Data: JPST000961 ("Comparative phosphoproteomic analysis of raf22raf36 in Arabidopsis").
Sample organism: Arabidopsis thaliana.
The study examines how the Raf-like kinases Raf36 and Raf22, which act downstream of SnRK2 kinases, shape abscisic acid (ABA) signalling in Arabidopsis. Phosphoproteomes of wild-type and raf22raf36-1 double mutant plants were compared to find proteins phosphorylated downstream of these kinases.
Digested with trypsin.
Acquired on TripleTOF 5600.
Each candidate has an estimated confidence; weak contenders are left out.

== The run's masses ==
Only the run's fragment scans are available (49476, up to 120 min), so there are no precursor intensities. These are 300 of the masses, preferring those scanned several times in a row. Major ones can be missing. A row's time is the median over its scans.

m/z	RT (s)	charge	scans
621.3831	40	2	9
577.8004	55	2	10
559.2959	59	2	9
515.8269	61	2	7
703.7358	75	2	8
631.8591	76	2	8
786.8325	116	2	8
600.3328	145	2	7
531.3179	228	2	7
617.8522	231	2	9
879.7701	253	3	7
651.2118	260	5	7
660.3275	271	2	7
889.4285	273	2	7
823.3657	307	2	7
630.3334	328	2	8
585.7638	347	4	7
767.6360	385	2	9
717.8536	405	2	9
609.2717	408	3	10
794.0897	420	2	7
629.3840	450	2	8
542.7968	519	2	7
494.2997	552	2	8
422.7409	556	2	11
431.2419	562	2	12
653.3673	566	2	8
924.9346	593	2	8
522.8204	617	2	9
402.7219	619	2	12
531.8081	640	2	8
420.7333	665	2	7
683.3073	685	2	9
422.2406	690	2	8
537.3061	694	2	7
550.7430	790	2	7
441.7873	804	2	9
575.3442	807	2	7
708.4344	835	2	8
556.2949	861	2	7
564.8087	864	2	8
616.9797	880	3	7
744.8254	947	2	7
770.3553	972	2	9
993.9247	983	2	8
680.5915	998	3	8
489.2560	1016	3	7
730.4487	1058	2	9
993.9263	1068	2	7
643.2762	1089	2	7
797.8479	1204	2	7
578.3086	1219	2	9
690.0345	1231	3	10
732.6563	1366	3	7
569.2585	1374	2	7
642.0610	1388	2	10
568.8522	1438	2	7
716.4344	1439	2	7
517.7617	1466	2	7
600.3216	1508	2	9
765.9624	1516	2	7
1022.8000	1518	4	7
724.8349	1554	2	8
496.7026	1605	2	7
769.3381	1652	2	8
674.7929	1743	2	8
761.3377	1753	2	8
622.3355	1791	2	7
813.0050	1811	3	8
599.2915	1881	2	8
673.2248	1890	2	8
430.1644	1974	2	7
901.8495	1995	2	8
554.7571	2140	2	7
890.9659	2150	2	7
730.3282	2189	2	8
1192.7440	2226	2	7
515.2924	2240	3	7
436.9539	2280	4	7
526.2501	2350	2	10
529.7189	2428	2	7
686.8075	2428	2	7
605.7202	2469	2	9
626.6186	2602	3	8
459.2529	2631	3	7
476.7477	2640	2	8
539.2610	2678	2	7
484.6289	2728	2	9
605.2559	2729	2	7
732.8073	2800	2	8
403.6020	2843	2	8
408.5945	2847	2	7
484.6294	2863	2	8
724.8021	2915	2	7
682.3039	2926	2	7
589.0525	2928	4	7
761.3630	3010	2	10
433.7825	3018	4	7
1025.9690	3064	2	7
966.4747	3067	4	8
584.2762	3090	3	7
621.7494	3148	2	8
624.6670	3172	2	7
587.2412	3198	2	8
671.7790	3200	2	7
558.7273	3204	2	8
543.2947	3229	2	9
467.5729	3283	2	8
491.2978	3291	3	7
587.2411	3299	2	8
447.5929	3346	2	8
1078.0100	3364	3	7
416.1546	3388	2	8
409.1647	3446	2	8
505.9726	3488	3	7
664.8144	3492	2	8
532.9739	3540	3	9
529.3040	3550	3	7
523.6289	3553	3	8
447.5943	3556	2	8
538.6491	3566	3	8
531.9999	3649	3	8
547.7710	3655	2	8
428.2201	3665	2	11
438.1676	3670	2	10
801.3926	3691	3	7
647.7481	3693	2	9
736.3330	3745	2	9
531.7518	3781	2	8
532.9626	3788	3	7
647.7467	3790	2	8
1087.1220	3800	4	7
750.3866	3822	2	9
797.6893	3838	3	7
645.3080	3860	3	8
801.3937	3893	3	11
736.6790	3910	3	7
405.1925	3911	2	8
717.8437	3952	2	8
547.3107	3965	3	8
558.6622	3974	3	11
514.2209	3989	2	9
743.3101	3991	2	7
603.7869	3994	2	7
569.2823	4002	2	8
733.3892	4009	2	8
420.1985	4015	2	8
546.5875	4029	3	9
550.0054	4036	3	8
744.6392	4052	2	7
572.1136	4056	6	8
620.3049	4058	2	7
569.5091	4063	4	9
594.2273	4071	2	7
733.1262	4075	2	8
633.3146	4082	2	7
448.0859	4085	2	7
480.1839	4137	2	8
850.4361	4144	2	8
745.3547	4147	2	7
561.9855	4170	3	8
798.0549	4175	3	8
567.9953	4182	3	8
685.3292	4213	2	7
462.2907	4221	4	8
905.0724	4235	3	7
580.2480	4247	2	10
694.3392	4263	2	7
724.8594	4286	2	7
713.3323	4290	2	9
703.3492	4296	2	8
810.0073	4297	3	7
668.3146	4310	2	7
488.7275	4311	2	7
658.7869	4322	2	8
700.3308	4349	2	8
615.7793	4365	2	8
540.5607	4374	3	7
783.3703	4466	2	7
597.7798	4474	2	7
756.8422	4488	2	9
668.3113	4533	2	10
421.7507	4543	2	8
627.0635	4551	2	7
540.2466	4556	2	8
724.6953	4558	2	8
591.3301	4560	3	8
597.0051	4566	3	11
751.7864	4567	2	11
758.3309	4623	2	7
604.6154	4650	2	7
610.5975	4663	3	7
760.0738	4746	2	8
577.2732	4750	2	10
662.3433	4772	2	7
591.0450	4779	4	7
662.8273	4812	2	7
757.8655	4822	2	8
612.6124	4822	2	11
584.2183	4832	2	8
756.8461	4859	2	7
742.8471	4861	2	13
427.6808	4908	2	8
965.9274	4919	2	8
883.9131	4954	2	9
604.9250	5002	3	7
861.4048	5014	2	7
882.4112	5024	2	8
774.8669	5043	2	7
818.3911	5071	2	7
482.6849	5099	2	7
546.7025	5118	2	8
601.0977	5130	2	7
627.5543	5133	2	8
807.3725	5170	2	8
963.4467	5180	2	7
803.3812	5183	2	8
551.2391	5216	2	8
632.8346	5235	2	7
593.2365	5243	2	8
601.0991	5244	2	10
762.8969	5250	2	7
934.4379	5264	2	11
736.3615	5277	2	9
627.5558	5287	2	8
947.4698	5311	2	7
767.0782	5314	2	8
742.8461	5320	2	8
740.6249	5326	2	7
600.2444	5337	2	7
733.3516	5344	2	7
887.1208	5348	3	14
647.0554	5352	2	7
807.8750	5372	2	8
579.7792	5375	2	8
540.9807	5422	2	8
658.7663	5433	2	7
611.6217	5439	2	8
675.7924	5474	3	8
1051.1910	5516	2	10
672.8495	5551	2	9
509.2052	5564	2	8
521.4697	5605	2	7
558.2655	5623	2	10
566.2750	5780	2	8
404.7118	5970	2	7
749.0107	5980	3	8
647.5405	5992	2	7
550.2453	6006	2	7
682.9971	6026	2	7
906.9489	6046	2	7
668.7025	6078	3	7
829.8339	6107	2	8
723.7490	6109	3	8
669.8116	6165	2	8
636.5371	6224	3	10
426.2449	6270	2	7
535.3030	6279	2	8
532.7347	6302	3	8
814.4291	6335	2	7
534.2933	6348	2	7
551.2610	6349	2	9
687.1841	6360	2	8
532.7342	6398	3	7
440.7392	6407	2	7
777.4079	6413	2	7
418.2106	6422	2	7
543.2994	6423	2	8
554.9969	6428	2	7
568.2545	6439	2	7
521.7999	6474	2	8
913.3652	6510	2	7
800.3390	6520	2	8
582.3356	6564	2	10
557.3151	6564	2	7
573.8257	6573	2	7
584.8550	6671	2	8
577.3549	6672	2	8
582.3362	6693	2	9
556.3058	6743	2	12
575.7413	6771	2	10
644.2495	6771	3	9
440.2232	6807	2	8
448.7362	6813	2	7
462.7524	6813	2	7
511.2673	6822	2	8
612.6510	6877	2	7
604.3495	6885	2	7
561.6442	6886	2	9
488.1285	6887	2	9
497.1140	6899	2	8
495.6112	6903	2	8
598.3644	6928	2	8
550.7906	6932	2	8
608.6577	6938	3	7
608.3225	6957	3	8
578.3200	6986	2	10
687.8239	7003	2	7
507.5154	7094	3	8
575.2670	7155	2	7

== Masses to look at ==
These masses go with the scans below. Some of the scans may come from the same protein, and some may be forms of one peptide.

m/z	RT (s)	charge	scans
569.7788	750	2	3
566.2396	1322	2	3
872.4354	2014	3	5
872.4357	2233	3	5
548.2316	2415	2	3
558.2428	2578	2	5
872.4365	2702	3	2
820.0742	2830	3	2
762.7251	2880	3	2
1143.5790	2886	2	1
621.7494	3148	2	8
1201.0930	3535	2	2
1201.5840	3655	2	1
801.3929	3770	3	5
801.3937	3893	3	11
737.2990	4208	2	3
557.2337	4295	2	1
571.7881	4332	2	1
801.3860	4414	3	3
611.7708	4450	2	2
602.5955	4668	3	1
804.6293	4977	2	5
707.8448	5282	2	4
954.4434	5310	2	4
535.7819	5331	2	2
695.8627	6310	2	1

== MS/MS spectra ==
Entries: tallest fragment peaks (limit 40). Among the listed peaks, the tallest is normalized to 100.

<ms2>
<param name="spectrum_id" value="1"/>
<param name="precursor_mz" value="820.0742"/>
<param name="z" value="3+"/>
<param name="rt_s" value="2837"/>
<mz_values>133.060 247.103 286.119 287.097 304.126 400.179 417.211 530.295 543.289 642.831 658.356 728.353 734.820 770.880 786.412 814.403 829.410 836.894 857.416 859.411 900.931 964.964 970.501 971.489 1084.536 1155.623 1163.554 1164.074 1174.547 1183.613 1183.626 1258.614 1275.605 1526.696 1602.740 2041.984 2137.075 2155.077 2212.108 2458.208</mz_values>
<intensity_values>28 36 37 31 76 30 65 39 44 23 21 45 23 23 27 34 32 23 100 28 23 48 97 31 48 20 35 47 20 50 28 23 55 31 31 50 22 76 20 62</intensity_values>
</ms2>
Assigned peaks:
133.060: y1 +N
247.103: y2 +N
304.126: y3 +G
417.211: y4 +L
530.295: y5 +L
658.356: y6 +Q
786.412: y7 +Q
1174.547: y10 +C[+57.0215]EV
1275.605: y11 +T
543.289: b5
857.416: b8 +GQE
970.501: b9 +I
1084.536: b10 +N
1183.613: b11 +V
642.831: b12++ +T
836.894: b15++ +C[+57.0215]EV
900.931: b16++ +Q
964.964: b17++ +Q
2041.984: b18 +L
2155.077: b19 +L
2212.108: b20 +G
1163.554: b21++ +N
287.097: y3-NH3
400.179: y4-NH3
2137.075: b19-H2O
814.403: parent-NH3+++
2458.208: parent
Proposed sequence: GRDTLGQEINVTC[+57.0215]EVQQLLGNN
Estimated probability: 99%
Lower-ranked matches: nothing close

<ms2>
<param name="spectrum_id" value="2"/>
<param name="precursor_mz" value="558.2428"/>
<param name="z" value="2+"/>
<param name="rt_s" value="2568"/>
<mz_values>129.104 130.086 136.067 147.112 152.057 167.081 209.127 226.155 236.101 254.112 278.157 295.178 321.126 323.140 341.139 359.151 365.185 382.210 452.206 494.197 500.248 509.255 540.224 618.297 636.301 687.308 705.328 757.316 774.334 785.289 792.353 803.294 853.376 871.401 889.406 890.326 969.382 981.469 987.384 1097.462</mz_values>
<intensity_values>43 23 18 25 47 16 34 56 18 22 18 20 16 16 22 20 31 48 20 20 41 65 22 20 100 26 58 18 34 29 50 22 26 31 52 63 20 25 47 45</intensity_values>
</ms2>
Assigned peaks:
147.112: y1 +K
278.157: y2 +M
365.185: y3 +S
636.301: y6 +PSS
803.294: y7 +S[+79.9663]
890.326: y8 +S
987.384: y9 +P
494.197: y9++
226.155: b2 +KP
969.382: b9
130.086: y1-NH3
618.297: y6-H2O
705.328: y7-H3PO4
785.289: y7-H2O
792.353: y8-H3PO4
889.406: y9-H3PO4
209.127: b2-NH3
295.178: b3-H2O
382.210: b4-H3PO4
871.401: b9-H3PO4
509.255: parent-H3PO4++
Proposed sequence: KPSS[+79.9663]PSSSMK
Estimated probability: 85%
Lower-ranked matches: KPS[+79.9663]SPSSSMK (10%)
Too few site-determining ions to place the modification firmly.

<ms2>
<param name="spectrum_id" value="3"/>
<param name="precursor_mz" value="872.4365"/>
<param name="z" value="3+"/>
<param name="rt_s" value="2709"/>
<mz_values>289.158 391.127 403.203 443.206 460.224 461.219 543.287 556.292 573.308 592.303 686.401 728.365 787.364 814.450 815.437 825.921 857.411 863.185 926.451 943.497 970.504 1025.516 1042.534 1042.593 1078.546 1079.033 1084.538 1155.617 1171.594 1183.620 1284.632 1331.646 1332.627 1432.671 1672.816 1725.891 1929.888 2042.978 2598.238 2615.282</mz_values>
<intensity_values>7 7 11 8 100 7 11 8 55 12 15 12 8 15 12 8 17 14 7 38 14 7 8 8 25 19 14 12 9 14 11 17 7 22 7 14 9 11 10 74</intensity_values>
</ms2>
Assigned peaks:
289.158: y2 +NR
403.203: y3 +N
460.224: y4 +G
573.308: y5 +L
686.401: y6 +L
814.450: y7 +Q
943.497: y8 +Q[+0.9840]
1171.594: y10 +EV
1331.646: y11 +C[+57.0215]
1432.671: y12 +T
543.287: b5
728.365: b7 +GQ
857.411: b8 +E
970.504: b9 +I
1084.538: b10 +N
1183.620: b11 +V
592.303: b11++
1284.632: b12 +T
787.364: b14++ +C[+57.0215]E
1672.816: b15 +V
1929.888: b17 +Q[+0.9840]Q
2042.978: b18 +L
1078.546: b19++ +L
443.206: y4-NH3
556.292: y5-NH3
926.451: y8-NH3
2615.282: parent
391.127: int TC[+57.0215]E
Proposed sequence: GRDTLGQEINVTC[+57.0215]EVQ[+0.9840]QLLGNNR
Estimated probability: 50%
Lower-ranked matches: GRDTLGQEINVTC[+57.0215]EVQQ[+0.9840]LLGNNR (50%)
Too few site-determining ions to place the modification firmly.

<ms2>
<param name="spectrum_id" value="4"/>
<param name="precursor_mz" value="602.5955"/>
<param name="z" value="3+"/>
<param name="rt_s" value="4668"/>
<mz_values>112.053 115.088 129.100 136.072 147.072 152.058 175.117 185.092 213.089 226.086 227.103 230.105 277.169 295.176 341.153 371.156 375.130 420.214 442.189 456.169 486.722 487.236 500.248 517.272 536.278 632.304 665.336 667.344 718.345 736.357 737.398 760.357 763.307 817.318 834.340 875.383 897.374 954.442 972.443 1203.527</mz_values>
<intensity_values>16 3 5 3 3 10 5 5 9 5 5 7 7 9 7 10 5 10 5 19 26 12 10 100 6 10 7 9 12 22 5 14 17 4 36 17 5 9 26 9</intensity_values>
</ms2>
Assigned peaks:
175.117: y1 +R
420.214: y4 +GST
517.272: y5 +P
632.304: y6 +D
760.357: y7 +Q
875.383: y8 +D
972.443: y9 +P
486.722: y9++
763.307: b7
834.340: b8 +A
500.248: y5-NH3
954.442: y9-H2O
295.176: b3-H3PO4
536.278: b6-H3PO4
665.336: b7-H3PO4
736.357: b8-H3PO4
817.318: b8-NH3
185.092: int PD-CO
213.089: int PD
371.156: int PGSE
442.189: int PGSEA
456.169: int PDQD
Proposed sequence: S[+79.9663]PKPGSEAPDQDPGSTR
Estimated probability: 70%
Lower-ranked matches: SPKPGS[+79.9663]EAPDQDPGSTR (30%)
Too few site-determining ions to place the modification firmly.

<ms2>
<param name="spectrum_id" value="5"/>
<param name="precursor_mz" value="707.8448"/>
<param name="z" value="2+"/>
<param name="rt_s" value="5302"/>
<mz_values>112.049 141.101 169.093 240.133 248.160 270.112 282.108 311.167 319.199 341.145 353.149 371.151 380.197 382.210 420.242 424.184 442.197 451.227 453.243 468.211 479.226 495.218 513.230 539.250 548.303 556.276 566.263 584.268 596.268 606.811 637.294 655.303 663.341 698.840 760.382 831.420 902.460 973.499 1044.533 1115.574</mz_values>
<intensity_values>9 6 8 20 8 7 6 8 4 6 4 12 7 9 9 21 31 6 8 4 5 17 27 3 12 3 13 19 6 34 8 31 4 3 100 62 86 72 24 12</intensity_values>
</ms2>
Assigned peaks:
248.160: y2 +TK
319.199: y3 +A
420.242: y4 +T
548.303: y6 +GA
663.341: y7 +D
760.382: y8 +P
831.420: y9 +A
902.460: y10 +A
973.499: y11 +A
1044.533: y12 +A
1115.574: y13 +A
606.811: y14++ +P
371.151: b4
442.197: b5 +A
513.230: b6 +A
584.268: b7 +A
655.303: b8 +A
282.108: b3-H2O
353.149: b4-H2O
424.184: b5-H2O
495.218: b6-H2O
566.263: b7-H2O
637.294: b8-H2O
556.276: a7
698.840: parent-H2O++
240.133: int PAA
341.145: int APDG
382.210: int PAAAA
453.243: int PAAAAA
Proposed sequence: DSPAAAAAPDGATATK
Estimated probability: 99%
Lower-ranked matches: nothing close

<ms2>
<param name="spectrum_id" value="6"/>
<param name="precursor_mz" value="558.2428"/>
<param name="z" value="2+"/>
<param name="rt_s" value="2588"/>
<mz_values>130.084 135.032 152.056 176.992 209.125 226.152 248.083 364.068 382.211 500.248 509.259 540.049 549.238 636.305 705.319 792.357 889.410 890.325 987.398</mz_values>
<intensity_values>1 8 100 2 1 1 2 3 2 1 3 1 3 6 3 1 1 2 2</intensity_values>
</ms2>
Same precursor as scan 2 and at about the same time. Recurring here: that scan's b2, y6, y8 and y9.
Assigned peaks:
636.305: y6
890.325: y8 +SS[+79.9663]
987.398: y9 +P
226.152: b2 +KP
130.084: y1-NH3
705.319: y7-H3PO4
792.357: y8-H3PO4
889.410: y9-H3PO4
209.125: b2-NH3
382.211: b4-H3PO4
509.259: parent-H3PO4++
549.238: parent-H2O++
Proposed sequence: KPSS[+79.9663]PSSSMK
Estimated probability: 80%
Lower-ranked matches: KPS[+79.9663]SPSSSMK (10%)
Too few site-determining ions to place the modification firmly.

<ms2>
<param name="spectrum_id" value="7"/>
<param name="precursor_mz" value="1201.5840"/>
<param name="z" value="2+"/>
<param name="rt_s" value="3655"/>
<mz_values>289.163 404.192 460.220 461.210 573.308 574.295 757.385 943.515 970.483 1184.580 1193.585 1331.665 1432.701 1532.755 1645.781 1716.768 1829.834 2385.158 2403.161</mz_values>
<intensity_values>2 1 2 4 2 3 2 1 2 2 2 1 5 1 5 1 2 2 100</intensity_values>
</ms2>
Assigned peaks:
289.163: y2 +NR
404.192: y3 +N[+0.9840]
461.210: y4 +G
574.295: y5 +L
1432.701: y12
1645.781: y14 +NV
757.385: b7
970.483: b9 +NV
Proposed sequence: DTLGQEINVTC[+57.0215]EVQQLLGN[+0.9840]NR
Estimated probability: 50%
Lower-ranked matches: DTLGQEINVTC[+57.0215]EVQQ[+0.9840]LLGNNR (15%); DTLGQEINVTC[+57.0215]EVQ[+0.9840]QLLGNNR (15%)
Too few site-determining ions to place the modification firmly.

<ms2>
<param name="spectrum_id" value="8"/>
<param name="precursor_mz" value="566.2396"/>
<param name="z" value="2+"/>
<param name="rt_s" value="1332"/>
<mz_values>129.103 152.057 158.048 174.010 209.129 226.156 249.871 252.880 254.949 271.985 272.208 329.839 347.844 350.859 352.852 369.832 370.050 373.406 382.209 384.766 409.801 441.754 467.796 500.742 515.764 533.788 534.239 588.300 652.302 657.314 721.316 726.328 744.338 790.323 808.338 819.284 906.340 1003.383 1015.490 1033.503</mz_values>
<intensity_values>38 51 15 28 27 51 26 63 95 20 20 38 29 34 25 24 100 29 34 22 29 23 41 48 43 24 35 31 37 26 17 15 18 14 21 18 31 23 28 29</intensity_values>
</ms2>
Relative to scan 2, this peptide measures about 15.99 Da heavier. Recurring here: that scan's b2. Shifted by that mass: scan 2's y6 to 652.302, y7 to 819.284, y8 to 906.340, y9 to 1003.383.
Assigned peaks:
652.302: y6
819.284: y7 +S[+79.9663]
906.340: y8 +S
1003.383: y9 +P
226.156: b2 +KP
129.103: y1-H2O
588.300: y6-CH4SO
721.316: y7-H3PO4
808.338: y8-H3PO4
209.129: b2-NH3
382.209: b4-H3PO4
Proposed sequence: KPSS[+79.9663]PSSSM[+15.9949]K
Estimated probability: 75%
Lower-ranked matches: KPS[+79.9663]SPSSSM[+15.9949]K (15%)
Too few site-determining ions to place the modification firmly.

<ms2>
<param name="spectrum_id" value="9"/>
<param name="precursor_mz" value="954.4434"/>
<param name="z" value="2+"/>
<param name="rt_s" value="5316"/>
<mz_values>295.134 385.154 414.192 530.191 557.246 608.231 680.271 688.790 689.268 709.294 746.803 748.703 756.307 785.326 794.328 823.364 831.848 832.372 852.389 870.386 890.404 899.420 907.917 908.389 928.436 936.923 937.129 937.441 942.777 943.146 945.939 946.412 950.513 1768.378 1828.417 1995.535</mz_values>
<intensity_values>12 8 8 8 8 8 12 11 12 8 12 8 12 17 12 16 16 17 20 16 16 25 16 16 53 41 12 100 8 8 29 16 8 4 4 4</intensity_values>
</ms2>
Assigned peaks: none made
Proposed sequence: not identified

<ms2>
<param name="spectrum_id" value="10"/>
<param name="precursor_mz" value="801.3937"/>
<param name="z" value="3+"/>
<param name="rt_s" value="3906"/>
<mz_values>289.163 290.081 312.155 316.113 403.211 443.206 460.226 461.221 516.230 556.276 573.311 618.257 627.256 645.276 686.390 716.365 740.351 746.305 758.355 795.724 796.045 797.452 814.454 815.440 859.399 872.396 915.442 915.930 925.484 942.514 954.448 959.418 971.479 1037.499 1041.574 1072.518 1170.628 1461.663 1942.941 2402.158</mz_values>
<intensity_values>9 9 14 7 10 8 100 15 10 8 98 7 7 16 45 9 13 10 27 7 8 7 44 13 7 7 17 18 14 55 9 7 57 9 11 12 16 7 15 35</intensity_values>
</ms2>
Assigned peaks:
289.163: y2 +NR
403.211: y3 +N
460.226: y4 +G
573.311: y5 +L
686.390: y6 +L
814.454: y7 +Q
942.514: y8 +Q
1041.574: y9 +V
1170.628: y10 +E
716.365: y12++ +TC[+57.0215]
516.230: b5
645.276: b6 +E
758.355: b7 +I
872.396: b8 +N
971.479: b9 +V
1072.518: b10 +T
1942.941: b17
443.206: y4-NH3
556.276: y5-NH3
925.484: y8-NH3
312.155: b3-H2O
627.256: b6-H2O
740.351: b7-H2O
954.448: b9-NH3
795.724: parent-NH3+++
2402.158: parent
290.081: int C[+57.0215]E
316.113: int GQ[+0.9840]E
Proposed sequence: DTLGQ[+0.9840]EINVTC[+57.0215]EVQQLLGNNR
Estimated probability: 95%
Lower-ranked matches: nothing close

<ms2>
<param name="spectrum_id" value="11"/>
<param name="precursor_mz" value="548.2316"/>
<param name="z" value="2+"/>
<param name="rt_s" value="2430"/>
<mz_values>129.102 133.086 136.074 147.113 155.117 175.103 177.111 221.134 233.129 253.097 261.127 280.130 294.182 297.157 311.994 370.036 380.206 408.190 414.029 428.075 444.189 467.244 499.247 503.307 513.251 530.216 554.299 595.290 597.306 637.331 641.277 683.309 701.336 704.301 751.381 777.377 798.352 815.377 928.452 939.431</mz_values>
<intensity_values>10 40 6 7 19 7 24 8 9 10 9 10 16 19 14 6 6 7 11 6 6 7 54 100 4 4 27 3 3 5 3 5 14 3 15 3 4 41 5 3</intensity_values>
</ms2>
Assigned peaks:
147.113: y1 +K
294.182: y2 +F
554.299: y4 +PY
701.336: y5 +M[+15.9949]
815.377: y6 +N
408.190: y6++
928.452: y7 +I
129.102: y1-H2O
637.331: y5-CH4SO
751.381: y6-CH4SO
798.352: y6-NH3
297.157: b3-H3PO4
444.189: b4-H3PO4
704.301: b6-H3PO4
253.097: a2
499.247: parent-H3PO4++
136.074: imm. Y
Proposed sequence: S[+79.9663]INM[+15.9949]PYFK
Estimated probability: 99%
Lower-ranked matches: nothing close

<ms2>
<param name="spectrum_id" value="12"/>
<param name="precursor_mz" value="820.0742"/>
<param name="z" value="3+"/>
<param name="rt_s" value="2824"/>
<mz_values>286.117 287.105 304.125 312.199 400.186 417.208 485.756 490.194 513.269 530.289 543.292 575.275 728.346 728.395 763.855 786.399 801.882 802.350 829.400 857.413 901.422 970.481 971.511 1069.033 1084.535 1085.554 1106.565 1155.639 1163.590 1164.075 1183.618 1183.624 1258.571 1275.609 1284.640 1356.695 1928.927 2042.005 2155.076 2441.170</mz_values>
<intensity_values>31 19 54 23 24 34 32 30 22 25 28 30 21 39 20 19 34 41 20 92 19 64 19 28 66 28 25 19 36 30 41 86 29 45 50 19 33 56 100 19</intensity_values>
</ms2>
The same precursor as scan 1 and at about the same time. Recurring here: that scan's b11, b18, b19, y3, y4, y5, y7 and y11.
Assigned peaks:
304.125: y3 +GNN
417.208: y4 +L
530.289: y5 +L
786.399: y7 +QQ
1275.609: y11
543.292: b5
857.413: b8 +GQE
970.481: b9 +I
485.756: b9++
1084.535: b10 +N
1183.618: b11 +V
1284.640: b12 +T
1928.927: b17
2042.005: b18 +L
2155.076: b19 +L
1106.565: b20++ +G
1163.590: b21++ +N
286.117: y3-H2O
400.186: y4-NH3
513.269: y5-NH3
1258.571: y11-NH3
1069.033: b19-H2O++
490.194: int VTC[+57.0215]E
Proposed sequence: GRDTLGQEINVTC[+57.0215]EVQQLLGNN
Estimated probability: 99%
Lower-ranked matches: nothing close

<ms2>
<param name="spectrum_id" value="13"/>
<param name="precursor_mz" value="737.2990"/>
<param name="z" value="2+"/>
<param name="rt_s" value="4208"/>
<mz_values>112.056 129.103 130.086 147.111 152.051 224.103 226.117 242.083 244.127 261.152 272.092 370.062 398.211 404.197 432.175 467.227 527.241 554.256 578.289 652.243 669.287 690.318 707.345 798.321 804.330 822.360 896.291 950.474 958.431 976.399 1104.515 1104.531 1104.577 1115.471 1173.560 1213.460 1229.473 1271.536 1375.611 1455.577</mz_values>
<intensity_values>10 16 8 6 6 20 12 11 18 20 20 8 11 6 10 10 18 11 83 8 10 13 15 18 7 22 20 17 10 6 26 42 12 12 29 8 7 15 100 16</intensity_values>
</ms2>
Assigned peaks:
147.111: y1 +K
261.152: y2 +N
578.289: y5 +PGY
707.345: y6 +E
822.360: y7 +D
950.474: y8 +K
1104.531: y10 +PG
1271.536: y11 +S[+79.9663]
370.062: b3 +SDS[+79.9663]
652.243: b6 +PGK
896.291: b8 +DE
1213.460: b11 +PGY
129.103: y1-H2O
130.086: y1-NH3
244.127: y2-NH3
690.318: y6-NH3
467.227: y8-NH3++
1173.560: y11-H3PO4
272.092: b3-H3PO4
554.256: b6-H3PO4
669.287: b7-H3PO4
798.321: b8-H3PO4
1115.471: b11-H3PO4
527.241: int PGKDE
Proposed sequence: SDS[+79.9663]PGKDEPGYNK
Estimated probability: 85%
Lower-ranked matches: S[+79.9663]DSPGKDEPGYNK (15%)
Too few site-determining ions to place the modification firmly.

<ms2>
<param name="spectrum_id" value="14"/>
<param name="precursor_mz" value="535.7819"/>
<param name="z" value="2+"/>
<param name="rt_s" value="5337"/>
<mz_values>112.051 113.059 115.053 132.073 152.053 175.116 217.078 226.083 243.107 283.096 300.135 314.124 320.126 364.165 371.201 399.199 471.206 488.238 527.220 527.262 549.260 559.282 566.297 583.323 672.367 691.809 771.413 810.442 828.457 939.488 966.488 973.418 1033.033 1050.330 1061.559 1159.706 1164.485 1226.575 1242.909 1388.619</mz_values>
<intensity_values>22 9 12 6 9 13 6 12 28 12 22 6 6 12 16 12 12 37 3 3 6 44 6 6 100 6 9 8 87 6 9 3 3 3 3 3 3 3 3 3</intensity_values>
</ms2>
Assigned peaks:
175.116: y1 +R
488.238: y4 +PTD
559.282: y5 +A
672.367: y6 +I
828.457: y8 +GV
243.107: b2 +NQ
300.135: b3 +G
399.199: b4 +V
583.323: b6 +IA
810.442: y8-H2O
939.488: y9-NH3
226.083: b2-NH3
566.297: b6-NH3
371.201: a4
527.262: parent-NH3++
Proposed sequence: NQGVIAPTDR
Estimated probability: 99%
Lower-ranked matches: nothing close

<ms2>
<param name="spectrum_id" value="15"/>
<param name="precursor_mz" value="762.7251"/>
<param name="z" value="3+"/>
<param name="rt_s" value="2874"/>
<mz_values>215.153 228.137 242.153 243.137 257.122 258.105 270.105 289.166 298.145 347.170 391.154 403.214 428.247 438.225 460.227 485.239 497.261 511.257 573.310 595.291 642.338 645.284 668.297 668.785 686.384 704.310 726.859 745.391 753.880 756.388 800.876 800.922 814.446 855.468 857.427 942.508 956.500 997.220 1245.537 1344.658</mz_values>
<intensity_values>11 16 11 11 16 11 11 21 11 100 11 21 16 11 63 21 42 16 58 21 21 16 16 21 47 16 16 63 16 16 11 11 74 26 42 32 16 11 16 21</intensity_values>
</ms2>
Compared with scan 10, the neutral mass is about 116.01 Da lighter. Recurring here: scan 10's y2, y4, y5, y6, y7 and y8. Moved by the same mass: scan 10's b7 to 642.338 (b6 here), b8 to 756.388 (b7 here), b9 to 855.468 (b8 here), b10 to 956.500 (b9 here).
Assigned peaks:
289.166: y2 +NR
460.227: y4 +GN
573.310: y5 +L
686.384: y6 +L
814.446: y7 +Q
942.508: y8 +Q
642.338: b6
756.388: b7 +N
855.468: b8 +V
956.500: b9 +T
1344.658: b12 +C[+57.0215]EV
511.257: b5-H2O
257.122: int QQ
428.247: int INVT
485.239: int QEIN
Proposed sequence: TLGQEINVTC[+57.0215]EVQQLLGNNR
Estimated probability: 99%
Lower-ranked matches: nothing close

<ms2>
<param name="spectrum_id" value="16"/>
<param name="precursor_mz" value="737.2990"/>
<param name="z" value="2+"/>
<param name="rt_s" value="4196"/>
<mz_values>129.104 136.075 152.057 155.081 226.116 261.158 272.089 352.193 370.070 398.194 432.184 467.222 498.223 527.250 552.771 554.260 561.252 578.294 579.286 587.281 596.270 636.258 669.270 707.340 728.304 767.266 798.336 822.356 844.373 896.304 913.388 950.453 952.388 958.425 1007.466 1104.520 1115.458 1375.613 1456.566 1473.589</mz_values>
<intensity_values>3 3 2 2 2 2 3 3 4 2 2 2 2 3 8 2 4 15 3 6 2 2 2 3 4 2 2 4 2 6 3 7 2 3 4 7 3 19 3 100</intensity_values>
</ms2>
Same precursor as scan 13 and at about the same time. Shared peaks include that scan's b3, b8, y2, y5, y6, y7, y8 and y10.
Assigned peaks:
261.158: y2 +NK
578.294: y5 +PGY
707.340: y6 +E
822.356: y7 +D
950.453: y8 +K
1007.466: y9 +G
1104.520: y10 +P
552.771: y10++
636.258: y11++ +S[+79.9663]
370.070: b3 +SDS[+79.9663]
767.266: b7
896.304: b8 +E
467.222: y8-NH3++
587.281: y11-H3PO4++
272.089: b3-H3PO4
554.260: b6-H3PO4
798.336: b8-H3PO4
952.388: b10-H3PO4
1115.458: b11-H3PO4
728.304: parent-H2O++
1473.589: parent
527.250: int PGKDE
136.075: imm. Y
Proposed sequence: SDS[+79.9663]PGKDEPGYNK
Estimated probability: 98%
Lower-ranked matches: nothing close

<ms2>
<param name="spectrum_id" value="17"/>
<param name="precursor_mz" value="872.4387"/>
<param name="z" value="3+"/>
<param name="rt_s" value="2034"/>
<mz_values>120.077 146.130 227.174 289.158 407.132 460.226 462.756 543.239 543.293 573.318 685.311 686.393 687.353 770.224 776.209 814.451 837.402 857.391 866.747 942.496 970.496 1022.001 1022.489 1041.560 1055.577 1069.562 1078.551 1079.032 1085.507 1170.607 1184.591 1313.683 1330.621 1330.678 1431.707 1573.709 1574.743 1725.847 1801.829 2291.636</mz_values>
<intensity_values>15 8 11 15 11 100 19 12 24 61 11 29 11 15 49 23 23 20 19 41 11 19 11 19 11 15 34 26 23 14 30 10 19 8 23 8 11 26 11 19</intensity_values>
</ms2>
Against scan 10, this peptide measures about 213.14 Da heavier. The peaks in common include that scan's y2, y4, y5, y6, y7, y8, y9 and y10. Moved by the same mass: scan 10's b8 to 1085.507 (b10 here), b9 to 1184.591 (b11 here).
Assigned peaks:
289.158: y2 +NR
460.226: y4 +GN
573.318: y5 +L
686.393: y6 +L
814.451: y7 +Q
942.496: y8 +Q
1041.560: y9 +V
1170.607: y10 +E
1330.678: y11 +C[+57.0215]
1431.707: y12 +T
543.293: b5
970.496: b9
1085.507: b10 +N[+0.9840]
1184.591: b11 +V
837.402: b15++
1801.829: b16 +Q
1022.001: b18++ +QL
1078.551: b19++ +L
866.747: parent-NH3+++
227.174: int LL
Proposed sequence: GRDTLGQEIN[+0.9840]VTC[+57.0215]EVQQLLGNNR
Estimated probability: 85%
Lower-ranked matches: nothing close

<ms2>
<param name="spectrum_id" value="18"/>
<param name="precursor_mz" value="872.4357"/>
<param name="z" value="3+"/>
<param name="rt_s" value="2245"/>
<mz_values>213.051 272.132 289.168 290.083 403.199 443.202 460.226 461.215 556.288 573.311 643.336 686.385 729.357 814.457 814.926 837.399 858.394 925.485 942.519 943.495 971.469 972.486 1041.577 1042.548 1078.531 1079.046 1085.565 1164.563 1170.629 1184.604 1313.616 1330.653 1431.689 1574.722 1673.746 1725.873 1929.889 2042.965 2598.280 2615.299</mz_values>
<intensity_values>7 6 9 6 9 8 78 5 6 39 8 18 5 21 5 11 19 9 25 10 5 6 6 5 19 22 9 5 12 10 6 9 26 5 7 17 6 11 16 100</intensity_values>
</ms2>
Same precursor as scan 17, but 4 min later. A modification may sit on another residue here, which would move the fragments between the two sites. The peaks in common include that scan's y4, y5, y6, y7, y9, y10, y11 and y12.
Assigned peaks:
403.199: y3 +NNR
460.226: y4 +G
573.311: y5 +L
686.385: y6 +L
814.457: y7 +Q
942.519: y8 +Q
1041.577: y9 +V
1170.629: y10 +E
1330.653: y11 +C[+57.0215]
1431.689: y12 +T
729.357: b7
858.394: b8 +E
971.469: b9 +I
1184.604: b11 +NV
1574.722: b14 +TC[+57.0215]E
837.399: b15++ +V
1929.889: b17 +QQ
2042.965: b18 +L
1078.531: b19++ +L
272.132: y2-NH3
443.202: y4-NH3
556.288: y5-NH3
925.485: y8-NH3
1313.616: y11-NH3
Proposed sequence: GRDTLGQ[+0.9840]EINVTC[+57.0215]EVQQLLGNNR
Estimated probability: 90%
Lower-ranked matches: nothing close

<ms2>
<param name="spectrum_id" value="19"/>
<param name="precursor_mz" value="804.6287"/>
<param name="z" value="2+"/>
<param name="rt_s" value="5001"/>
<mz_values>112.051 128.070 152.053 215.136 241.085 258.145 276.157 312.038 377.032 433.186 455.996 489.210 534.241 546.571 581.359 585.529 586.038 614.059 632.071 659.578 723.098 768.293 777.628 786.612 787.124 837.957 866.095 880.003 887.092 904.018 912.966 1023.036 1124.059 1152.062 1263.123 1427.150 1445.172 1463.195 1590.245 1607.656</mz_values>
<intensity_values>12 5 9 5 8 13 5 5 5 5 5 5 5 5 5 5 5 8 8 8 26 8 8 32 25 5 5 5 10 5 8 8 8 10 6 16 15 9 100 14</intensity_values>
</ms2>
Assigned peaks: none made
Proposed sequence: no confident match

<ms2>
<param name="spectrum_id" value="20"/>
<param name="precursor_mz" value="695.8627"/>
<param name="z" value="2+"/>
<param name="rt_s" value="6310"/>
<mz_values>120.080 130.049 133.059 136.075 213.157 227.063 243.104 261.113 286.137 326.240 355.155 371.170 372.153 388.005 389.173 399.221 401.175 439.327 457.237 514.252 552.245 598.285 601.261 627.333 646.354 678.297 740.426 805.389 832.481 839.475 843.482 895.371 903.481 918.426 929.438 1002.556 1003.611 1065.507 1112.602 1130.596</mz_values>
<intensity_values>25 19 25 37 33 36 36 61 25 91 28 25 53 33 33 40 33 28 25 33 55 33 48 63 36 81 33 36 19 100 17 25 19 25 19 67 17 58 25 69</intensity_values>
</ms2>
Assigned peaks:
133.059: y1 +N
261.113: y2 +Q
389.173: y3 +Q
552.245: y4 +Y
895.371: y7 +DEV
213.157: b2 +LV
326.240: b3 +L
439.327: b4 +L
839.475: b8
1002.556: b9 +Y
1130.596: b10 +Q
243.104: y2-H2O
372.153: y3-NH3
1112.602: b10-H2O
286.137: int LGD
399.221: int LLGD
136.075: imm. Y
Proposed sequence: LVLLGDEVYQQN
Estimated probability: 99%
Lower-ranked matches: nothing close

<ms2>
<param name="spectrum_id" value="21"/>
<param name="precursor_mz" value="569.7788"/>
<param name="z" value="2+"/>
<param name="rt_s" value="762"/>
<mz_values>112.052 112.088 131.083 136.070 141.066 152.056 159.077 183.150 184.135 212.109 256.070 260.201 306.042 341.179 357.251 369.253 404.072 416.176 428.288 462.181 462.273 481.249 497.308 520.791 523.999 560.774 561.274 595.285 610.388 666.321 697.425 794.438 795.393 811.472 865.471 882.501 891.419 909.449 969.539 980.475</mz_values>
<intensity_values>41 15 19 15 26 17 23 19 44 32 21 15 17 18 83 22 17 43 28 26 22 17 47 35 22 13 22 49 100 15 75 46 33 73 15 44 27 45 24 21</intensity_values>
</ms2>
Assigned peaks:
260.201: y2 +IK
357.251: y3 +P
428.288: y4 +A
595.285: y5 +S[+79.9663]
795.393: y7 +SL
909.449: y8 +N
980.475: y9 +A
159.077: b2 +AS
497.308: y5-H3PO4
610.388: y6-H3PO4
697.425: y7-H3PO4
811.472: y8-H3PO4
891.419: y8-H2O
882.501: y9-H3PO4
969.539: y10-H3PO4
141.066: b2-H2O
131.083: a2
520.791: parent-H3PO4++
560.774: parent-H2O++
561.274: parent-NH3++
Proposed sequence: ASANSLS[+79.9663]APIK
Estimated probability: 99%
Lower-ranked matches: nothing close

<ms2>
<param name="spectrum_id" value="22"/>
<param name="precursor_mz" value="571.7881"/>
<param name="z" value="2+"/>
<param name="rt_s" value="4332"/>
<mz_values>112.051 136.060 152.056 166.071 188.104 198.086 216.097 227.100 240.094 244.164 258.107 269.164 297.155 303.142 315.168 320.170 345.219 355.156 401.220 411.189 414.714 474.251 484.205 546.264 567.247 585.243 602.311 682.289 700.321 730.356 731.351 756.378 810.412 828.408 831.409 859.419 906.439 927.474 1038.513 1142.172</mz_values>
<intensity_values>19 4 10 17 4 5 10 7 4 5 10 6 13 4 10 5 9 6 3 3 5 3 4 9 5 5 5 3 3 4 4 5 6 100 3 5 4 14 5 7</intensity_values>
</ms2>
Assigned peaks:
244.164: y2 +PK
345.219: y3 +T
474.251: y4 +E
602.311: y5 +Q
731.351: y6 +E
828.408: y7 +P
414.714: y7++
927.474: y8 +V
216.097: b2 +NT
315.168: b3 +V
810.412: y7-H2O
198.086: b2-H2O
297.155: b3-H2O
188.104: a2
227.100: int PE
258.107: int EQ
484.205: int PEQE
Proposed sequence: NTVPEQETPK
Estimated probability: 99%
Lower-ranked matches: nothing close

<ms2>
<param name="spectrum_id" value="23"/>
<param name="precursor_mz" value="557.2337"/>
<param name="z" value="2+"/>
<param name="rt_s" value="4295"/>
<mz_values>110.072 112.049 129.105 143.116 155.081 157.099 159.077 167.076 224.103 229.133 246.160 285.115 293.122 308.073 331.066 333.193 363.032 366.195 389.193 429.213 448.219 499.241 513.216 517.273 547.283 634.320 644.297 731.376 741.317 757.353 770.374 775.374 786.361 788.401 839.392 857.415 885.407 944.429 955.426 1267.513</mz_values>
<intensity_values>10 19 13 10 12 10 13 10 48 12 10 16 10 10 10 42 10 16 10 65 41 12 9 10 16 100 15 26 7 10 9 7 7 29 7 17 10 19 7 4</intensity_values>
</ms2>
Assigned peaks:
246.160: y2 +AR
333.193: y3 +S
448.219: y4 +D
547.283: y5 +V
634.320: y6 +S
731.376: y7 +P
366.195: y7++
788.401: y8 +G
159.077: b2 +AS
229.133: y2-NH3
770.374: y8-H2O
857.415: y9-H3PO4
429.213: y9-H3PO4++
944.429: y10-H3PO4
308.073: b3-H2O
285.115: b4-H3PO4
Proposed sequence: ASS[+79.9663]GPSVDSAR
Estimated probability: 99%
Lower-ranked matches: nothing close

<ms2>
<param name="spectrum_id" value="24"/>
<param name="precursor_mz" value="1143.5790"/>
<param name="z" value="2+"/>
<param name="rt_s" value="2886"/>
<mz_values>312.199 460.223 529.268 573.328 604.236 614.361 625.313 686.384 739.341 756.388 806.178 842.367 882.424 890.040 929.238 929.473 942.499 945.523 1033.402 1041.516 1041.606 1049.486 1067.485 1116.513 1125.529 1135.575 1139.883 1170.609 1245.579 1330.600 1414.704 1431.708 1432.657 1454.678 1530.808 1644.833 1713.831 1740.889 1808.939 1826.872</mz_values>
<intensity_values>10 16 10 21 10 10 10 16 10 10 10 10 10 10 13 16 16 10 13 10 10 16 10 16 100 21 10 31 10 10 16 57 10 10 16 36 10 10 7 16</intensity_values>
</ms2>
The same neutral mass as scan 15, in a different charge state and at about the same time. Recurring here: that scan's b7, y4, y6 and y8.
Assigned peaks:
460.223: y4
686.384: y6 +LL
942.499: y8 +QQ
1170.609: y10 +EV
1431.708: y12 +TC[+57.0215]
1644.833: y14 +NV
529.268: b5
756.388: b7 +IN
1245.579: b11
1713.831: b15
1740.889: y15-NH3
625.313: b6-NH3
1454.678: b13-H2O
1808.939: b16-H2O
Proposed sequence: TLGQEINVTC[+57.0215]EVQQLLGNNR
Estimated probability: 99%
Lower-ranked matches: nothing close

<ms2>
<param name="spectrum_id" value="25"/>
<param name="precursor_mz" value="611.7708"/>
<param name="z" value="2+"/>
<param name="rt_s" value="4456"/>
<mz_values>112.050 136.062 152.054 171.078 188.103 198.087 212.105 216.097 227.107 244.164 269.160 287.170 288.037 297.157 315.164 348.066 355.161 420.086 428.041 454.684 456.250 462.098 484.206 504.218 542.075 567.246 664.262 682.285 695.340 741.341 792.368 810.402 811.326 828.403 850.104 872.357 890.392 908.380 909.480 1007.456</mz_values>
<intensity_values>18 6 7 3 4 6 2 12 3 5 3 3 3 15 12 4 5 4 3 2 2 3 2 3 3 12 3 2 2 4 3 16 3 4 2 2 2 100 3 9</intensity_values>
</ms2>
Against scan 22, the neutral mass is about 79.97 Da heavier. Shared peaks include scan 22's b2, b3 and y2. Shifted by that mass: that scan's y5 to 682.285, y6 to 811.326, y7 to 908.380, y8 to 1007.456.
Assigned peaks:
244.164: y2 +PK
682.285: y5 +QET[+79.9663]
811.326: y6 +E
908.380: y7 +P
454.684: y7++
1007.456: y8 +V
504.218: y8++
216.097: b2 +NT
315.164: b3 +V
456.250: y4-H3PO4
664.262: y5-H2O
810.402: y7-H3PO4
909.480: y8-H3PO4
198.087: b2-H2O
297.157: b3-H2O
188.103: a2
287.170: a3
355.161: int PEQ
484.206: int PEQE
Proposed sequence: NTVPEQET[+79.9663]PK
Estimated probability: 99%
Lower-ranked matches: nothing close

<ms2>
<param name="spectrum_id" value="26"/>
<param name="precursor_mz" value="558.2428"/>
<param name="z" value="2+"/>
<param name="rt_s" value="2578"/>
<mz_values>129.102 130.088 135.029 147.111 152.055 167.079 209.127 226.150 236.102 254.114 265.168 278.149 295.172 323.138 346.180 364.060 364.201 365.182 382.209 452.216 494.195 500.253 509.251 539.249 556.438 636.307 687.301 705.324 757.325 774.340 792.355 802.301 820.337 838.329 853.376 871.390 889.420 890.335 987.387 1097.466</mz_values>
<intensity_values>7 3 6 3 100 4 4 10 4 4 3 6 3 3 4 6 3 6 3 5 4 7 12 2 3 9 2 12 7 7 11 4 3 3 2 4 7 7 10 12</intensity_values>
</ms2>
The same precursor as scan 2 and at about the same time. The peaks in common include that scan's y1, y3, y6, y8, y9 and y9++.
Assigned peaks:
147.111: y1 +K
278.149: y2 +M
365.182: y3 +S
452.216: y4 +S
539.249: y5 +S
636.307: y6 +P
890.335: y8 +SS[+79.9663]
987.387: y9 +P
494.195: y9++
838.329: b8
129.102: y1-H2O
130.088: y1-NH3
705.324: y7-H3PO4
792.355: y8-H3PO4
889.420: y9-H3PO4
209.127: b2-NH3
295.172: b3-H2O
382.209: b4-H3PO4
820.337: b8-H2O
871.390: b9-H3PO4
509.251: parent-H3PO4++
Proposed sequence: KPSS[+79.9663]PSSSMK
Estimated probability: 90%
Lower-ranked matches: KPS[+79.9663]SPSSSMK (5%)
Too few site-determining ions to place the modification firmly.

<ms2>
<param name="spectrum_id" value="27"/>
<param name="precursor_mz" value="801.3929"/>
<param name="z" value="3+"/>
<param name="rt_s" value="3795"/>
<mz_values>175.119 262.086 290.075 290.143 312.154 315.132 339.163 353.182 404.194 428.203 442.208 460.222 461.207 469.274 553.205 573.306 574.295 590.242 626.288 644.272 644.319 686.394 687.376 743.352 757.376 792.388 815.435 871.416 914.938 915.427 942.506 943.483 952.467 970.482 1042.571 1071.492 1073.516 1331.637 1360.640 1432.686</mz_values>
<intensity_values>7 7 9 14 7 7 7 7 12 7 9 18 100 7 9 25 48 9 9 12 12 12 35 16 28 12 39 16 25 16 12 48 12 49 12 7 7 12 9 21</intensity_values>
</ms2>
Assigned peaks:
175.119: y1 +R
290.143: y2 +N[+0.9840]
404.194: y3 +N
461.207: y4 +G
574.295: y5 +L
687.376: y6 +L
815.435: y7 +Q
943.483: y8 +Q
1042.571: y9 +V
1331.637: y11 +C[+57.0215]E
1432.686: y12 +T
757.376: b7
871.416: b8 +N
970.482: b9 +V
312.154: b3-H2O
626.288: b6-H2O
952.467: b9-H2O
262.086: int TC[+57.0215]
315.132: int GQE
469.274: int VQQL
Proposed sequence: DTLGQEINVTC[+57.0215]EVQQLLGNN[+0.9840]R
Estimated probability: 95%
Lower-ranked matches: DTLGQEINVTC[+57.0215]EVQQLLGN[+0.9840]NR (5%)
Too few site-determining ions to place the modification firmly.

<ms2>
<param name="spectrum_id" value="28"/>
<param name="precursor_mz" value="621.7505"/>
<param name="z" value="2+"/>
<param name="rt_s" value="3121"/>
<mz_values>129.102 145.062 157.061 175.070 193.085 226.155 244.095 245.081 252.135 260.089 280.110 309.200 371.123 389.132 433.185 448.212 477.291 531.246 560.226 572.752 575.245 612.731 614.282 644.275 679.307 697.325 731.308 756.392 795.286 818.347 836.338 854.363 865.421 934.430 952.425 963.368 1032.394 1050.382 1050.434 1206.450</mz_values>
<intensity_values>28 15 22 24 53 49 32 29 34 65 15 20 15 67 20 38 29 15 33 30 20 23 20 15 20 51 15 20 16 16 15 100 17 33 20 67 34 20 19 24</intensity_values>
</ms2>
Assigned peaks:
193.085: y2 +SS
280.110: y3 +S
448.212: y5 +PA
854.363: y8 +PKT[+79.9663]
145.062: b2 +SG
260.089: b3 +D
389.132: b4 +E
614.282: b6 +PK
795.286: b7 +T[+79.9663]
963.368: b9 +PA
1050.434: b10 +S
175.070: y2-H2O
531.246: y6-H3PO4
756.392: y8-H3PO4
836.338: y8-H2O
371.123: b4-H2O
697.325: b7-H3PO4
865.421: b9-H3PO4
952.425: b10-H3PO4
1032.394: b10-H2O
560.226: b11-H2O++
572.752: parent-H3PO4++
612.731: parent-H2O++
226.155: int PK
Proposed sequence: SGDEPKT[+79.9663]PASSS
Estimated probability: 99%
Lower-ranked matches: nothing close

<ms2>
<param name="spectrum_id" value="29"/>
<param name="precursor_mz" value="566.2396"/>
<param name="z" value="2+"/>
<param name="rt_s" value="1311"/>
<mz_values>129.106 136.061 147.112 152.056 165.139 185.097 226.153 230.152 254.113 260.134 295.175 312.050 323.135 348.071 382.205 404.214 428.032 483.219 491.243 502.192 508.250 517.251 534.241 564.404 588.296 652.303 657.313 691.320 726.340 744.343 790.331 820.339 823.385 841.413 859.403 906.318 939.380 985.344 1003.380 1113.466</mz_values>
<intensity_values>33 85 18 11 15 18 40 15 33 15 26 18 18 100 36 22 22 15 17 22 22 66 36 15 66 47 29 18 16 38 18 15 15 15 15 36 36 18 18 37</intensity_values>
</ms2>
Against scan 2, this peptide measures about 15.99 Da heavier. Shared peaks include that scan's b2 and y1. Moved by the same mass, divided by the ion's charge: scan 2's y6 to 652.303, y8 to 906.318, y9 to 1003.380, y9++ to 502.192.
Assigned peaks:
147.112: y1 +K
652.303: y6
906.318: y8 +SS[+79.9663]
1003.380: y9 +P
502.192: y9++
226.153: b2 +KP
404.214: y4-CH4SO
491.243: y5-CH4SO
588.296: y6-CH4SO
939.380: y9-CH4SO
295.175: b3-H2O
382.205: b4-H3PO4
820.339: b8-H2O
517.251: parent-H3PO4++
534.241: parent-CH4SO++
Proposed sequence: KPSS[+79.9663]PSSSM[+15.9949]K
Estimated probability: 55%
Lower-ranked matches: KPS[+79.9663]SPSSSM[+15.9949]K (30%)
Too few site-determining ions to place the modification firmly.

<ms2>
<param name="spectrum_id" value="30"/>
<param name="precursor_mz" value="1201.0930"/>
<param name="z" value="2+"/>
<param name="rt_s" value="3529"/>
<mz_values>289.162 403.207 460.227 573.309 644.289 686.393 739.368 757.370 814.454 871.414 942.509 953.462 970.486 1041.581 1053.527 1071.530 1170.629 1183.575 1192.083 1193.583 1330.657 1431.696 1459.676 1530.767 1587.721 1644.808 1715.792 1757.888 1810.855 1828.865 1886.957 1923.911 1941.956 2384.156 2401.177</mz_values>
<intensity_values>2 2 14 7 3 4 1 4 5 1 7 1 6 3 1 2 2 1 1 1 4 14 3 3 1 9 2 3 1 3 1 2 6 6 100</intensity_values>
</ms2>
Against scan 27, the neutral mass is about 0.99 Da lighter. The peaks in common include scan 27's b7, b8 and b9. Shifted by that mass: scan 27's y2 to 289.162, y3 to 403.207, y4 to 460.227, y5 to 573.309, y6 to 686.393.
Assigned peaks:
289.162: y2 +NR
403.207: y3 +N
460.227: y4 +G
573.309: y5 +L
686.393: y6 +L
814.454: y7 +Q
942.509: y8 +Q
1041.581: y9 +V
1170.629: y10 +E
1330.657: y11 +C[+57.0215]
1431.696: y12 +T
1530.767: y13 +V
1644.808: y14 +N
1757.888: y15 +I
1886.957: y16 +E
644.289: b6
757.370: b7 +I
871.414: b8 +N
970.486: b9 +V
1071.530: b10 +T
1459.676: b13 +C[+57.0215]EV
1587.721: b14 +Q
1715.792: b15 +Q
1828.865: b16 +L
1941.956: b17 +L
739.368: b7-H2O
953.462: b9-NH3
1053.527: b10-H2O
1810.855: b16-H2O
1192.083: parent-H2O++
2401.177: parent
Proposed sequence: DTLGQEINVTC[+57.0215]EVQQLLGNNR
Estimated probability: 99%
Lower-ranked matches: nothing close

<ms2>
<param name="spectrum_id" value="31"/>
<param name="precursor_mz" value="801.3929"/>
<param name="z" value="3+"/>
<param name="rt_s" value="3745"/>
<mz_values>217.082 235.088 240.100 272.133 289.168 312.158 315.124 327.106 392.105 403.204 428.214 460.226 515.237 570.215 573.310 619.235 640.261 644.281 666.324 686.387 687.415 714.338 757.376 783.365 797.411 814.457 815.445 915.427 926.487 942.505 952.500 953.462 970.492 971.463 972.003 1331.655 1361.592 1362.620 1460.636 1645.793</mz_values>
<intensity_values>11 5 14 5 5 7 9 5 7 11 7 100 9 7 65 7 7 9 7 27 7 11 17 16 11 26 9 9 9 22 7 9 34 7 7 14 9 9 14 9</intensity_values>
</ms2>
The same precursor as scan 10, but 3 min earlier. A modification may sit on another residue here, which would move the fragments between the two sites. Recurring here: that scan's b9, y3, y4, y5, y6, y7 and y8.
Assigned peaks:
403.204: y3 +NNR
460.226: y4 +G
573.310: y5 +L
686.387: y6 +L
814.457: y7 +Q
942.505: y8 +Q
1645.793: y14
217.082: b2 +DT
515.237: b5 +LGQ
644.281: b6 +E
757.376: b7 +I
971.463: b9 +N[+0.9840]V
1361.592: b12 +TC[+57.0215]E
1460.636: b13 +V
272.133: y2-NH3
797.411: y7-NH3
312.158: b3-H2O
953.462: b9-H2O
428.214: int LGQE
Proposed sequence: DTLGQEIN[+0.9840]VTC[+57.0215]EVQQLLGNNR
Estimated probability: 55%
Lower-ranked matches: nothing close

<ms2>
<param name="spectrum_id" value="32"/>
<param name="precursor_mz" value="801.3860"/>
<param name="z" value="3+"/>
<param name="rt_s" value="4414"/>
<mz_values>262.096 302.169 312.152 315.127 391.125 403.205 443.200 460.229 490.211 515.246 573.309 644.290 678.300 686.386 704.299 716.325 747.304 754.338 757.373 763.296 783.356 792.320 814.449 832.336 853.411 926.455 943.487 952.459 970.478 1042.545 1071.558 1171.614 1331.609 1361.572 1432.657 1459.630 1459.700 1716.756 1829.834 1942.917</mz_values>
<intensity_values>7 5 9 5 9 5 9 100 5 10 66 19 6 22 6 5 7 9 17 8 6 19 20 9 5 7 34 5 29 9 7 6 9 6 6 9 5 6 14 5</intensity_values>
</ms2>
The same precursor as scan 27, but 10 min later. A modification may sit on another residue here, which would move the fragments between the two sites. The peaks in common include that scan's b7, b9, y8 and y12.
Assigned peaks:
403.205: y3 +NNR
460.229: y4 +G
573.309: y5 +L
686.386: y6 +L
814.449: y7 +Q
943.487: y8 +Q[+0.9840]
1042.545: y9 +V
1171.614: y10 +E
1432.657: y12 +TC[+57.0215]
515.246: b5
644.290: b6 +E
757.373: b7 +I
970.478: b9 +NV
1459.700: b13
1716.756: b15 +Q[+0.9840]Q
1829.834: b16 +L
1942.917: b17 +L
443.200: y4-NH3
926.455: y8-NH3
312.152: b3-H2O
853.411: b8-H2O
952.459: b9-H2O
302.169: a3
315.127: int GQE
391.125: int TC[+57.0215]E
Proposed sequence: DTLGQEINVTC[+57.0215]EVQ[+0.9840]QLLGNNR
Estimated probability: 90%
Lower-ranked matches: nothing close

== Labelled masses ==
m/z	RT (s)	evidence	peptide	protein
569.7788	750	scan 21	ASANSLS[+79.9663]APIK	Protein kinase superfamily protein (F4JMF4)
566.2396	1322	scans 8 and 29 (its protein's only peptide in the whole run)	KPSS[+79.9663]PSSSM[+15.9949]K (site uncertain)	RTNLB1 (rests on one peptide)
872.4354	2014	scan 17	GRDTLGQEIN[+0.9840]VTC[+57.0215]EVQQLLGNNR	atpB
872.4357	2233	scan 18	GRDTLGQ[+0.9840]EINVTC[+57.0215]EVQQLLGNNR	atpB
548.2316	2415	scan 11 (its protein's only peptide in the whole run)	S[+79.9663]INM[+15.9949]PYFK	cDNA-5-encoded protein (Q38810) (rests on one peptide)
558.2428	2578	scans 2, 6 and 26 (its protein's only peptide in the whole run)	KPSS[+79.9663]PSSSMK (site uncertain)	RTNLB1 (rests on one peptide)
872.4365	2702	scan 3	GRDTLGQEINVTC[+57.0215]EVQ[+0.9840]QLLGNNR (site uncertain)	atpB
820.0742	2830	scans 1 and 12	GRDTLGQEINVTC[+57.0215]EVQQLLGNN	atpB
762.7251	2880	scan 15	TLGQEINVTC[+57.0215]EVQQLLGNNR	atpB
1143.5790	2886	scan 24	TLGQEINVTC[+57.0215]EVQQLLGNNR	atpB
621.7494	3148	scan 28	SGDEPKT[+79.9663]PASSS	HSBP
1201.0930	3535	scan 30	DTLGQEINVTC[+57.0215]EVQQLLGNNR	atpB
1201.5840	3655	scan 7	DTLGQEINVTC[+57.0215]EVQQLLGN[+0.9840]NR (site uncertain)	atpB
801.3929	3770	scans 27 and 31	DTLGQEINVTC[+57.0215]EVQQLLGNN[+0.9840]R (site uncertain)	atpB
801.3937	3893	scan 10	DTLGQ[+0.9840]EINVTC[+57.0215]EVQQLLGNNR	atpB
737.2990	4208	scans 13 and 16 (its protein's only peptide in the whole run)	SDS[+79.9663]PGKDEPGYNK	RPM1-interacting protein 4 (RIN4) family protein (F4IV84) (rests on one peptide)
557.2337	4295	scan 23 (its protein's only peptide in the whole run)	ASS[+79.9663]GPSVDSAR	RPN1B (rests on one peptide)
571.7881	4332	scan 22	NTVPEQETPK	ERD10
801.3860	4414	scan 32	DTLGQEINVTC[+57.0215]EVQ[+0.9840]QLLGNNR	atpB
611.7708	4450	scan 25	NTVPEQET[+79.9663]PK	ERD10
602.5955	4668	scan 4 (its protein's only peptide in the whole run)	S[+79.9663]PKPGSEAPDQDPGSTR (site uncertain)	TCP23 (rests on one peptide)
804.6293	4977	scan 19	unknown	-
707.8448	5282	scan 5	DSPAAAAAPDGATATK	PSAE1
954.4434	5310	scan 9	unknown	-
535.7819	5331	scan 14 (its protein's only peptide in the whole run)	NQGVIAPTDR	TS1 (rests on one peptide)
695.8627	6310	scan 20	LVLLGDEVYQQN	GGAT1 (or a close relative)

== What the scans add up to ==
- Scans 1, 3, 7, 10, 12, 15, 17, 18, 24, 27, 30 and 32: 4 peptides of ATP synthase subunit beta, chloroplastic (atpB, P19366). These scans cover residues 51-73 of its 498 residues. Scan 31 may belong here too.